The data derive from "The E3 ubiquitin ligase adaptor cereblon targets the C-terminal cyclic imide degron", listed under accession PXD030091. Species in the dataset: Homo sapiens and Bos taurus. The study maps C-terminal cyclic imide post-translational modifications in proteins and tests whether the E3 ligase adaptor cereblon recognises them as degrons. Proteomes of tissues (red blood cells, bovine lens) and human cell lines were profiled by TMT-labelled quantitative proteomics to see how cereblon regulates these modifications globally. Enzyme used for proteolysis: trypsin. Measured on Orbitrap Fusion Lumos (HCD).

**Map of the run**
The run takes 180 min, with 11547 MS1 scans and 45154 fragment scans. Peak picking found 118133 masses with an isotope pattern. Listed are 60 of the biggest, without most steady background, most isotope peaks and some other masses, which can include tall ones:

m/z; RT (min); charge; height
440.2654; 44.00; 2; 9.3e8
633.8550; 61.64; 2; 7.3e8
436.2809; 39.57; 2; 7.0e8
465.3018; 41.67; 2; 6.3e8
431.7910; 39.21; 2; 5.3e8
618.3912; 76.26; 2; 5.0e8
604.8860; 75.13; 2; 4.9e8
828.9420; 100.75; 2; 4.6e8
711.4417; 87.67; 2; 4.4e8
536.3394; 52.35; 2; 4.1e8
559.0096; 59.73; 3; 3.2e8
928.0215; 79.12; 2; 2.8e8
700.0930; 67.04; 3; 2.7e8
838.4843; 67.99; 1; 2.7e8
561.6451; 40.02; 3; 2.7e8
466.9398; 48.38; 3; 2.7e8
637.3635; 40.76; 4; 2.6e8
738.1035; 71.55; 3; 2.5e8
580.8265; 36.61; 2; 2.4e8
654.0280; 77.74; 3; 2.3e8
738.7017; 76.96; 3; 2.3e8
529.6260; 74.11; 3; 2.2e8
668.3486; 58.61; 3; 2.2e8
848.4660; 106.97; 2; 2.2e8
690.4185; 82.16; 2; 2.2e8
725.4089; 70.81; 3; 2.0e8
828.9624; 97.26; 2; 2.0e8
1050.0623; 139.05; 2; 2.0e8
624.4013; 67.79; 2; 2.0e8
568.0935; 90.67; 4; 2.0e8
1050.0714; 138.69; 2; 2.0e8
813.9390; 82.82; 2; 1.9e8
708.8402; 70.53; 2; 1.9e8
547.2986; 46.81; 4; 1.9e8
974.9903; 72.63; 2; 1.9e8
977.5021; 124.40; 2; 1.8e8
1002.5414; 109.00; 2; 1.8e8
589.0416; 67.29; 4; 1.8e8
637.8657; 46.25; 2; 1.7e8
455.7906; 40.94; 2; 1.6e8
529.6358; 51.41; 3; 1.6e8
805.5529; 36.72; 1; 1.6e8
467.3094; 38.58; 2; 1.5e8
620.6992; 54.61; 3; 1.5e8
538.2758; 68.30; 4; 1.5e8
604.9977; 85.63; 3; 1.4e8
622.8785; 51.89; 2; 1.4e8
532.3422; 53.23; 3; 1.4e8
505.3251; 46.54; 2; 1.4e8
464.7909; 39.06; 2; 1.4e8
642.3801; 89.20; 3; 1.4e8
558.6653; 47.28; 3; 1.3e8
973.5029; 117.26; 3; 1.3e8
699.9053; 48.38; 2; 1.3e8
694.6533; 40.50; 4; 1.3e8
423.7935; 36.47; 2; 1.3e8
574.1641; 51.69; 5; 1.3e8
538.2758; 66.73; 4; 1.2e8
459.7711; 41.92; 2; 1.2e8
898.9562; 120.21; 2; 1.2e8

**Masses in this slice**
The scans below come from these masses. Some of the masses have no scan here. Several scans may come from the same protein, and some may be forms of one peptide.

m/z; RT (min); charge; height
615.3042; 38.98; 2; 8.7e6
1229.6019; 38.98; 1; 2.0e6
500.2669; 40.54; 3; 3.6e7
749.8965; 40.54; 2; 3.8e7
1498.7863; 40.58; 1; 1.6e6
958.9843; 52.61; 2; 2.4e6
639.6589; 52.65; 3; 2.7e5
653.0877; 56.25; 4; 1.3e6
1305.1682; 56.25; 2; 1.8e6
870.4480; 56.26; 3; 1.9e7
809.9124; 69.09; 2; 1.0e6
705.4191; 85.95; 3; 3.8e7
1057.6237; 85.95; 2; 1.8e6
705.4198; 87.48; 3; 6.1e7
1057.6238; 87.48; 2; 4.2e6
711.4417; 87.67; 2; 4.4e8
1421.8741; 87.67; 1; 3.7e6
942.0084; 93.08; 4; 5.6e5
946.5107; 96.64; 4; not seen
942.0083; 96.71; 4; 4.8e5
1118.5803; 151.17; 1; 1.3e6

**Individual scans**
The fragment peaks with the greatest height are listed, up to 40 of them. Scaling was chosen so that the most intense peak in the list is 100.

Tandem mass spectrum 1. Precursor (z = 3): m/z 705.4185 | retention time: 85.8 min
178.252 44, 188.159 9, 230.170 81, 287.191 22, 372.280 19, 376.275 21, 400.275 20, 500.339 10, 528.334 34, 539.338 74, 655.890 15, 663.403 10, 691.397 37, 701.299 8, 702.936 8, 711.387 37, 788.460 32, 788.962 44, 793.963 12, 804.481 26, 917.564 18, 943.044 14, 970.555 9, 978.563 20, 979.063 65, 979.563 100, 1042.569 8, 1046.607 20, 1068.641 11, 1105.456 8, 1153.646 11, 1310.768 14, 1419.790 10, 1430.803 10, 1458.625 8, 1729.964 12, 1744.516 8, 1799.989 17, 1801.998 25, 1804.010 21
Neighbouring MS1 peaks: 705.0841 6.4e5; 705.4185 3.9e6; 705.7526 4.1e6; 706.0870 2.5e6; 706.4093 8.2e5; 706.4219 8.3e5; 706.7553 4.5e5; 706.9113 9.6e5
Interpretation: (tmt)-GLQYLLEK(tmt)GDYK(tmt) - 99%
From: Beta-crystallin B2 (CRYBB2, P02522)
Fragment ions: 230.170 [intact tag], 539.338 [y2], 788.962 [b10(2+) M+1], 691.397 [b4], 711.387 [y4], 528.334 [b3], 788.460 [b10(2+)], 804.481 [b5], 287.191 [b1], 376.275 [y1], 400.275 [b2], 1046.607 [b7], 372.280 [a2], 917.564 [b6], 655.890 [y7(2+)], 1310.768 [y7], 793.963 [y9(2+)], 1068.641 [y5], 500.339 [a3], 663.403 [a4]

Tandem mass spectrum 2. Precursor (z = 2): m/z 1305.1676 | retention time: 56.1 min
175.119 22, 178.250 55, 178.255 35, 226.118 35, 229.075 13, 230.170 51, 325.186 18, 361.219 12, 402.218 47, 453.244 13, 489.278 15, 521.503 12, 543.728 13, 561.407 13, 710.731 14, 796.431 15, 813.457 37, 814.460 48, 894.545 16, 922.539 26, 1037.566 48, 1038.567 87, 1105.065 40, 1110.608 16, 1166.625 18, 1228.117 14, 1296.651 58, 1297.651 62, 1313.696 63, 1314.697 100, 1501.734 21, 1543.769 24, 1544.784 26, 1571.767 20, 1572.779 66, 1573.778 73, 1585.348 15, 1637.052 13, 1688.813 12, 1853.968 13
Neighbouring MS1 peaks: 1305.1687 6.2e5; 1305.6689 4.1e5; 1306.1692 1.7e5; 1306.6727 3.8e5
Interpretation: (tmt)-GDYK(tmt)DSGDFGAPQPQVQSVR - 99%
From: Beta-crystallin B2 (CRYBB2, P02522)
Fragment ions: 1314.697 [y12 M+1], 1038.567 [y9], 1573.778 [y15 M+1], 1572.779 [y15], 1313.696 [y12], 1297.651 [b8 M+1], 1296.651 [b8], 230.170 [intact tag], 1037.566 [b5], 402.218 [b2], 813.457 [y7], 226.118 [internal PQ], 922.539 [b4], 1544.784 [a11 M+1], 1543.769 [a11], 175.119 [y1], 1571.767 [b11], 325.186 [internal PQV], 1166.625 [y11], 894.545 [a4], 489.278 [y4], 796.431 [y7-NH3], 453.244 [internal QPQV], 361.219 [y3]

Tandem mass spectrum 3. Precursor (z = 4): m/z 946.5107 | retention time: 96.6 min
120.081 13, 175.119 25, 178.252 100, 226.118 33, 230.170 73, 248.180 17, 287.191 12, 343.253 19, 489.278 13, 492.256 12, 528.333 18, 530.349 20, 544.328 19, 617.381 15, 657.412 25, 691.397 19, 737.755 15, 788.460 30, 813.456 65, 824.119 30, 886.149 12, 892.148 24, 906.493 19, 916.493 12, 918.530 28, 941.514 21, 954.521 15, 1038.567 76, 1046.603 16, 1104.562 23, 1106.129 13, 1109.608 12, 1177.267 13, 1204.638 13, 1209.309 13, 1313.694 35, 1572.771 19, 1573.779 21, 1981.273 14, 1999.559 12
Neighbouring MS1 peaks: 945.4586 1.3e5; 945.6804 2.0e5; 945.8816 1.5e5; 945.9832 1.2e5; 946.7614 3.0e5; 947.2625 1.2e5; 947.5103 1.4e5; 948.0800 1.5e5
Compared with scan 2, the neutral mass is about 1173.69 Da heavier. Shared peaks include scan 2's y1, y4, y7, y9, y12 and y15.
Interpretation: (tmt)-GLQYLLEK(tmt)GDYK(tmt)DSGDFGAPQPQVQSVR - 90%
From: Beta-crystallin B2 (CRYBB2, P02522)
Fragment ions: 1038.567 [y9], 230.170 [intact tag], 813.456 [y7], 1313.694 [y12], 226.118 [internal PQ], 824.119 [b16(3+)], 788.460 [b10(2+)], 175.119 [y1], 657.412 [internal LEK(tmt)G], 892.148 [b18(3+)], 1104.562 [y18(2+)], 941.514 [y8], 1573.779 [y15 M+1], 544.328 [internal EK(tmt)G], 1572.771 [y15], 691.397 [b4], 528.333 [b3], 1046.603 [b7], 737.755 [b13(3+)], 1106.129 [b13(2+)], 120.081 [imm(F)], 489.278 [y4], 1109.608 [y10], 287.191 [b1]

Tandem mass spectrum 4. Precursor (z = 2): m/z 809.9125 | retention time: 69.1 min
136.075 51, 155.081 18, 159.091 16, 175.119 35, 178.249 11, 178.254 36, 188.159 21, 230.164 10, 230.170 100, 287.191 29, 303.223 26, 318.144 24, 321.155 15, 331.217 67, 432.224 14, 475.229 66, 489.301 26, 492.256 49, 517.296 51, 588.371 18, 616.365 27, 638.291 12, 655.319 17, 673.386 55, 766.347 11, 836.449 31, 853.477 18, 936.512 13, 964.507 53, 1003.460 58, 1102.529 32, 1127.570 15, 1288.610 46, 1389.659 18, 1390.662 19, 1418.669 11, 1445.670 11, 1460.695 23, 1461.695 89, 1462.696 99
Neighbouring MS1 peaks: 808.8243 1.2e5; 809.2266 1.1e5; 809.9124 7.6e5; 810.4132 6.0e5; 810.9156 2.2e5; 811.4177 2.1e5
Interpretation: (tmt)-TWVGYQYPGYR - 99%
From: Beta-crystallin B2 (CRYBB2, P02522) (or a close relative)
Fragment ions: 230.170 [intact tag], 331.217 [b1], 475.229 [y4-NH3], 1003.460 [y8], 673.386 [b4], 964.507 [b6], 136.075 [imm(Y)], 517.296 [b2], 492.256 [y4], 1288.610 [y10], 175.119 [y1], 1102.529 [y9], 836.449 [b5], 616.365 [b3], 303.223 [a1], 489.301 [a2], 318.144 [internal YPG], 155.081 [internal PG], 588.371 [a3], 655.319 [y5], 159.091 [imm(W)], 1127.570 [b7], 321.155 [y2-NH3], 936.512 [a6], 638.291 [y5-NH3], 766.347 [y6-NH3]

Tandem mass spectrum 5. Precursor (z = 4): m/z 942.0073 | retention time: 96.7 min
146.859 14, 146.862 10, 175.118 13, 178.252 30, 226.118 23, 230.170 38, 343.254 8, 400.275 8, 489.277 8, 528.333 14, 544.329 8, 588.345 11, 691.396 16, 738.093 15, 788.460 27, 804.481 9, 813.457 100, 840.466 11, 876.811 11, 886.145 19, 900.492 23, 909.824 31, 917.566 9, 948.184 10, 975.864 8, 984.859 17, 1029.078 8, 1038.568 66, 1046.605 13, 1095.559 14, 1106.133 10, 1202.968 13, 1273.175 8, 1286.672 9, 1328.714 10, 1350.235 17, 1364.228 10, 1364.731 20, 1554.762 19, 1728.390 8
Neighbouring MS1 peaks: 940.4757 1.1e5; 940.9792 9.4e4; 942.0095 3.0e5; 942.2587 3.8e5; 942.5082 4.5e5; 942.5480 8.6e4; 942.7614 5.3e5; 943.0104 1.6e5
Compared with scan 3, this peptide measures about 18.01 Da lighter. Shared peaks include scan 3's b4, b7, b10(2+), b13(2+), y1, y4, y7 and y9. Shifted by that mass, divided by the ion's charge: that scan's b18(3+) to 886.145, y15 to 1554.762, y18(2+) to 1095.559.
Interpretation: (tmt)-GLQYLLEK(tmt)GDYK(tmt)DSGD(-h2o)FGAPQPQVQSVR - 55%; (tmt)-GLQYLLEK(tmt)GDYK(tmt)DS(-h2o)GDFGAPQPQVQSVR - 30%; none of these - 15%
From: Beta-crystallin B2 (CRYBB2, P02522)
Fragment ions (first sequence): 813.457 [y7], 1038.568 [y9], 230.170 [intact tag], 909.824 [b19(3+)], 788.460 [b10(2+)], 226.118 [internal PQ], 1364.731 [b19(2+) M+1], 886.145 [b18(3+)], 1554.762 [y15], 984.859 [b21(3+)], 691.396 [b4], 528.333 [b3], 1095.559 [y18(2+)], 175.118 [y1], 1046.605 [b7], 588.345 [y5], 1106.133 [b13(2+)], 1364.228 [b19(2+)], 1328.714 [b18(2+)], 804.481 [b5], 917.566 [b6], 489.277 [y4], 544.329 [internal EK(tmt)G], 400.275 [b2]

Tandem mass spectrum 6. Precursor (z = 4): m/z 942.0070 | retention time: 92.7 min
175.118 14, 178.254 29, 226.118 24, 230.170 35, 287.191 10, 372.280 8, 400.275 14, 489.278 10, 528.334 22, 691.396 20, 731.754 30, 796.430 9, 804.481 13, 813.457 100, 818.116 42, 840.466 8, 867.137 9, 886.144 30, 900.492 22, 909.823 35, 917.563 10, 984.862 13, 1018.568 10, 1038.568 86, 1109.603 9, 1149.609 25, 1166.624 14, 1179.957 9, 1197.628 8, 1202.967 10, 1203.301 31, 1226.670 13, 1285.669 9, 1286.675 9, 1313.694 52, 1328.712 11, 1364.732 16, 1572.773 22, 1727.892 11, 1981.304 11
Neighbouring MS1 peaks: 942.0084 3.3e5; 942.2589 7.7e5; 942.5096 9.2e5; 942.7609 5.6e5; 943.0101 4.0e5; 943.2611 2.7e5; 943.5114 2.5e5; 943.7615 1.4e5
Interpretation: (tmt)-GLQYLLE(-h2o)K(tmt)GDYK(tmt)DSGDFGAPQPQVQSVR - 30%; (tmt)-GLQYLLEK(tmt)GD(-h2o)YK(tmt)DSGDFGAPQPQVQSVR - 25%; (tmt)-GLQYLLEK(tmt)GDYK(tmt)D(-h2o)SGDFGAPQPQVQSVR - 25%; none of these - 20%
From: Beta-crystallin B2 (CRYBB2, P02522)
Fragment ions (first sequence): 813.457 [y7], 1038.568 [y9], 1313.694 [y12], 818.116 [b16(3+)], 230.170 [intact tag], 909.823 [b19(3+)], 886.144 [b18(3+)], 731.754 [b13(3+)], 1149.609 [y11-NH3], 226.118 [internal PQ], 528.334 [b3], 1572.773 [y15], 691.396 [b4], 1166.624 [y11], 400.275 [b2], 175.118 [y1], 1226.670 [b16(2+)], 984.862 [b21(3+)], 804.481 [b5], 1328.712 [b18(2+)], 489.278 [y4], 917.563 [b6], 287.191 [b1], 796.430 [y7-NH3], 867.137 [b17(3+)], 1109.603 [y10], 372.280 [a2]

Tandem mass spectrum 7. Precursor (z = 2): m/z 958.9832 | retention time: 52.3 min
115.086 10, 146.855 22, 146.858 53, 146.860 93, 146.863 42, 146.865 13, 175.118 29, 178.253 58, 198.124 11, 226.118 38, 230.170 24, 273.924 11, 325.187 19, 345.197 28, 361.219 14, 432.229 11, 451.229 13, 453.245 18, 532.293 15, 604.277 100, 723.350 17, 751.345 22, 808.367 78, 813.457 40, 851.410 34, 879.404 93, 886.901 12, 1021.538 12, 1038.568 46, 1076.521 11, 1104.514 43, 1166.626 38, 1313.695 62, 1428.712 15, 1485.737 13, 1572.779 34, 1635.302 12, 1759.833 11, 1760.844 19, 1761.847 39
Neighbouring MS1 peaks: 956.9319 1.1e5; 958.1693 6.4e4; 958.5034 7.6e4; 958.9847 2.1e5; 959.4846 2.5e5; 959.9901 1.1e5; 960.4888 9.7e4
Relative to scan 2, this peptide measures about 692.37 Da lighter. Recurring here: that scan's y1, y3, y7, y9, y11, y12 and y15. Shifted by that mass: scan 2's b5 to 345.197 (b1 here), b8 to 604.277 (b4 here), b11 to 879.404 (b7 here).
Interpretation: (tmt)-DSGDFGAPQPQVQSVR - 99%
From: Beta-crystallin B2 (CRYBB2, P02522)
Fragment ions: 604.277 [b4], 879.404 [b7], 808.367 [b6], 1313.695 [y12], 1038.568 [y9], 1104.514 [b9], 813.457 [y7], 1166.626 [y11], 226.118 [internal PQ], 851.410 [a7], 1572.779 [y15], 175.118 [y1], 345.197 [b1], 230.170 [intact tag], 751.345 [b5], 325.187 [internal PQV], 453.245 [internal QPQV], 723.350 [a5], 361.219 [y3], 451.229 [internal PQPQ], 1485.737 [y14], 1021.538 [y9-NH3], 432.229 [b2], 198.124 [internal PQ-CO], 1076.521 [a9]

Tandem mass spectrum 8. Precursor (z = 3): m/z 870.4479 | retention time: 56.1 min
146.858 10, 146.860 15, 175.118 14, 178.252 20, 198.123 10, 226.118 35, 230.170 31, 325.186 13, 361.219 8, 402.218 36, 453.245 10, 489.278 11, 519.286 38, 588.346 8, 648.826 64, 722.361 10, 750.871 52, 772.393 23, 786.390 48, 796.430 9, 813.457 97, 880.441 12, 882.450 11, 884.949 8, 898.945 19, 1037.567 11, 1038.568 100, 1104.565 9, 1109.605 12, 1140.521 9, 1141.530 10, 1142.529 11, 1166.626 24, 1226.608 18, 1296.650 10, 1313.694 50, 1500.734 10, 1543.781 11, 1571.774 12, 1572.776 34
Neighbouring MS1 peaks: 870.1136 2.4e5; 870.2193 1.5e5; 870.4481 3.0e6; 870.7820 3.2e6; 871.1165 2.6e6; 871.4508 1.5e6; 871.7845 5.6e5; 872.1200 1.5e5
Same neutral mass as scan 2, at another charge and at about the same time. The peaks in common include scan 2's y1, y3, y4, y7, y9, y11, y12 and y15.
Interpretation: (tmt)-GDYK(tmt)DSGDFGAPQPQVQSVR - 99%
From: Beta-crystallin B2 (CRYBB2, P02522)
Fragment ions: 1038.568 [y9], 813.457 [y7], 648.826 [b8(2+)], 750.871 [b10(2+)], 1313.694 [y12], 786.390 [b11(2+)], 519.286 [b5(2+)], 402.218 [b2], 226.118 [internal PQ], 1572.776 [y15], 230.170 [intact tag], 1166.626 [y11], 898.945 [b13(2+)], 175.118 [y1], 325.186 [internal PQV], 1109.605 [y10], 1571.774 [b11], 1543.781 [a11], 489.278 [y4], 1037.567 [b5], 1296.650 [b8], 722.361 [b9(2+)], 453.245 [internal QPQV], 1500.734 [b10], 198.123 [internal PQ-CO], 1104.565 [y18(2+)], 796.430 [y7-NH3], 588.346 [y5], 361.219 [y3]

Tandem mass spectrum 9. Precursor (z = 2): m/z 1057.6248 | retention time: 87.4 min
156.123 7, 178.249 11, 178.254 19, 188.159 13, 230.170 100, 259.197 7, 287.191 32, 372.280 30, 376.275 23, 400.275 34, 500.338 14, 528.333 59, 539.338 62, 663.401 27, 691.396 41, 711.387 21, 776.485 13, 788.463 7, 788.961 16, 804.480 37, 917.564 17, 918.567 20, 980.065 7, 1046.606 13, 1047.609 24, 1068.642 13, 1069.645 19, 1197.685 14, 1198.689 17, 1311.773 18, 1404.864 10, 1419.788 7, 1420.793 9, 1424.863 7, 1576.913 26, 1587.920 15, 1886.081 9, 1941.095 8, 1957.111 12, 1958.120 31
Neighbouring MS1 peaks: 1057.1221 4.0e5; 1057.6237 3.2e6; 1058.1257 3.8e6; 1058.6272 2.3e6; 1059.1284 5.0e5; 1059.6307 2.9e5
The same neutral mass as scan 1, at another charge, but 2 min later. Recurring here: scan 1's b5, b6, b7, b10(2+), y1, y2, y4 and y5.
Interpretation: (tmt)-GLQYLLEK(tmt)GDYK(tmt) - 99%
From: Beta-crystallin B2 (CRYBB2, P02522)
Fragment ions: 230.170 [intact tag], 539.338 [y2], 528.333 [b3], 691.396 [b4], 804.480 [b5], 400.275 [b2], 287.191 [b1], 372.280 [a2], 663.401 [a4], 376.275 [y1], 711.387 [y4], 1198.689 [y6 M+1], 917.564 [b6], 500.338 [a3], 1197.685 [y6], 1068.642 [y5], 776.485 [a5], 1046.606 [b7], 259.197 [a1], 788.463 [b10(2+)]

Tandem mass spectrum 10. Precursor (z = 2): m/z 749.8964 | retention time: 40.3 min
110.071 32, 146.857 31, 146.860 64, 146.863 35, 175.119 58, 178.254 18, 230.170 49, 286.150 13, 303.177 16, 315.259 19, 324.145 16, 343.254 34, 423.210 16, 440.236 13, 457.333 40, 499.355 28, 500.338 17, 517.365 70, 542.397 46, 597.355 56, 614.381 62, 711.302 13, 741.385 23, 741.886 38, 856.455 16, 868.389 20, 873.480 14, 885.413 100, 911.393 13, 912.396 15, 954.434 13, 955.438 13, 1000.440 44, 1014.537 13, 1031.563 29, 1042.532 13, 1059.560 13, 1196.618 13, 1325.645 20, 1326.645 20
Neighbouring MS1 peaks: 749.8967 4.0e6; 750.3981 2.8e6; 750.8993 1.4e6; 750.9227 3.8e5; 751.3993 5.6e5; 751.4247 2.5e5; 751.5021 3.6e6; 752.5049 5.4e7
Interpretation: (tmt)-IRDMQWHQR - 99%
From: Beta-crystallin B2 (CRYBB2, P02522)
Fragment ions: 885.413 [y6], 614.381 [b3], 175.119 [y1], 597.355 [b3-NH3], 230.170 [intact tag], 1000.440 [y7], 741.886 [parent-NH3(2+) M+1], 343.254 [b1], 110.071 [imm(H)], 1031.563 [a6], 499.355 [b2], 741.385 [parent-NH3(2+)], 868.389 [y6-NH3], 315.259 [a1], 856.455 [b5-NH3], 324.145 [internal WH], 423.210 [y3-NH3], 303.177 [y2], 873.480 [b5], 286.150 [y2-NH3], 1059.560 [b6], 1042.532 [b6-NH3], 1196.618 [b7], 440.236 [y3]

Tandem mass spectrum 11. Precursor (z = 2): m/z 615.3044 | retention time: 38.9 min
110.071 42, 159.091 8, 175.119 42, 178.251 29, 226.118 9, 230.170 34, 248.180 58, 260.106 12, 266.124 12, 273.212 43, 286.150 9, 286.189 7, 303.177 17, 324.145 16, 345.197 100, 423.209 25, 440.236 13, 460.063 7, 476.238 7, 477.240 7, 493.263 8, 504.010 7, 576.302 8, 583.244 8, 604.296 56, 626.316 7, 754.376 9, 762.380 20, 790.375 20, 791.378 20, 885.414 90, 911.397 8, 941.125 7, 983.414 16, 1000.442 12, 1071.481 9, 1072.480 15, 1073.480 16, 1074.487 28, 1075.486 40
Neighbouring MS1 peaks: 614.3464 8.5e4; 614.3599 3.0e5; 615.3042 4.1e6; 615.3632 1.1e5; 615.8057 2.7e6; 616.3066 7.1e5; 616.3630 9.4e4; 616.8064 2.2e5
Against scan 10, this peptide measures about 269.18 Da lighter. The peaks in common include scan 10's y1, y2, y3 and y6. Shifted by that mass: scan 10's b3 to 345.197 (b1 here), b5 to 604.296 (b3 here), b6 to 790.375 (b4 here).
Interpretation: (tmt)-DMQWHQR - 99%
From: Beta-crystallin B2 (CRYBB2, P02522)
Fragment ions: 345.197 [b1], 885.414 [y6], 604.296 [b3], 110.071 [imm(H)], 175.119 [y1], 230.170 [intact tag], 423.209 [y3-NH3], 762.380 [a4], 791.378 [b4 M+1], 790.375 [b4], 303.177 [y2], 324.145 [internal WH], 440.236 [y3], 260.106 [internal MQ], 266.124 [internal HQ], 286.150 [y2-NH3], 754.376 [y5], 159.091 [imm(W)], 576.302 [a3], 583.244 [internal MQWH], 476.238 [b2], 626.316 [y4]

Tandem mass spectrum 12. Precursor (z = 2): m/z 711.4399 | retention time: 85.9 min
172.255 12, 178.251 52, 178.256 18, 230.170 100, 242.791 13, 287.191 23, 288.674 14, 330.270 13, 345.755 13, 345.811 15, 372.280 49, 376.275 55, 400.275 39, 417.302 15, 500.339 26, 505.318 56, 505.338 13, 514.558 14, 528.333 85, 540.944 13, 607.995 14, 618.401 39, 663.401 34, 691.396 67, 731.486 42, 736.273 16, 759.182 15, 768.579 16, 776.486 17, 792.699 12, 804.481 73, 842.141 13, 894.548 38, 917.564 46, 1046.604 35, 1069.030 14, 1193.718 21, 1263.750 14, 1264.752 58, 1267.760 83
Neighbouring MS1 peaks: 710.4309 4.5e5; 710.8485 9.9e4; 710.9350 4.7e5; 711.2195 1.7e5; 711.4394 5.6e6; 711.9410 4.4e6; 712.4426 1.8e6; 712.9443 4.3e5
Against scan 1, this peptide measures about 692.37 Da lighter. The peaks in common include scan 1's b1, b2, b3, b4, b5, b6, b7 and y1. Moved by the same mass: scan 1's y7 to 618.401 (y3 here).
Interpretation: (tmt)-GLQYLLEK(tmt) - 99%
From: Beta-crystallin B2 (CRYBB2, P02522)
Fragment ions: 230.170 [intact tag], 528.333 [b3], 804.481 [b5], 691.396 [b4], 505.318 [y2], 376.275 [y1], 372.280 [a2], 917.564 [b6], 731.486 [y4], 618.401 [y3], 400.275 [b2], 894.548 [y5], 1046.604 [b7], 663.401 [a4], 500.339 [a3], 287.191 [b1], 776.486 [a5]

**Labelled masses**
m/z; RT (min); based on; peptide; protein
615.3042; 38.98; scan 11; (tmt)-DMQWHQR; CRYBB2
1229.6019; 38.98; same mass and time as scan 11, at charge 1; (tmt)-DMQWHQR; CRYBB2
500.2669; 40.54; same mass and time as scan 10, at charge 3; (tmt)-IRDMQWHQR; CRYBB2
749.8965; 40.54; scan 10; (tmt)-IRDMQWHQR; CRYBB2
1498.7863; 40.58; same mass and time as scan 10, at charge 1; (tmt)-IRDMQWHQR; CRYBB2
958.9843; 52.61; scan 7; (tmt)-DSGDFGAPQPQVQSVR; CRYBB2
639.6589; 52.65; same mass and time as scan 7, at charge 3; (tmt)-DSGDFGAPQPQVQSVR; CRYBB2
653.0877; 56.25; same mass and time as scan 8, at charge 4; (tmt)-GDYK(tmt)DSGDFGAPQPQVQSVR; CRYBB2
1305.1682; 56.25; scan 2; (tmt)-GDYK(tmt)DSGDFGAPQPQVQSVR; CRYBB2
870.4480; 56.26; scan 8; (tmt)-GDYK(tmt)DSGDFGAPQPQVQSVR; CRYBB2
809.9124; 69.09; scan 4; (tmt)-TWVGYQYPGYR; CRYBB2 (or a close relative)
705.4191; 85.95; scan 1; (tmt)-GLQYLLEK(tmt)GDYK(tmt); CRYBB2
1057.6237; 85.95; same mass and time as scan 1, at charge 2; (tmt)-GLQYLLEK(tmt)GDYK(tmt); CRYBB2
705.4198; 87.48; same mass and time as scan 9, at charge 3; (tmt)-GLQYLLEK(tmt)GDYK(tmt); CRYBB2
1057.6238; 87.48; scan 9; (tmt)-GLQYLLEK(tmt)GDYK(tmt); CRYBB2
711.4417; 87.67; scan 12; (tmt)-GLQYLLEK(tmt); CRYBB2
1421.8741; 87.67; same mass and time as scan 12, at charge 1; (tmt)-GLQYLLEK(tmt); CRYBB2
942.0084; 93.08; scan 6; (tmt)-GLQYLLE(-h2o)K(tmt)GDYK(tmt)DSGDFGAPQPQVQSVR (site uncertain); CRYBB2
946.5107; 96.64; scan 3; (tmt)-GLQYLLEK(tmt)GDYK(tmt)DSGDFGAPQPQVQSVR; CRYBB2
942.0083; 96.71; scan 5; (tmt)-GLQYLLEK(tmt)GDYK(tmt)DSGD(-h2o)FGAPQPQVQSVR (site uncertain); CRYBB2
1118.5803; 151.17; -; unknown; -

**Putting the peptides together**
- Scans 1, 2, 3, 4, 5, 6, 7, 8, 9, 10, 11 and 12: 8 peptides of Beta-crystallin B2 (CRYBB2, P02522). These scans cover residues 150-188 and 190-198 of its 205 residues. 1 of the peptides could also come from a close relative.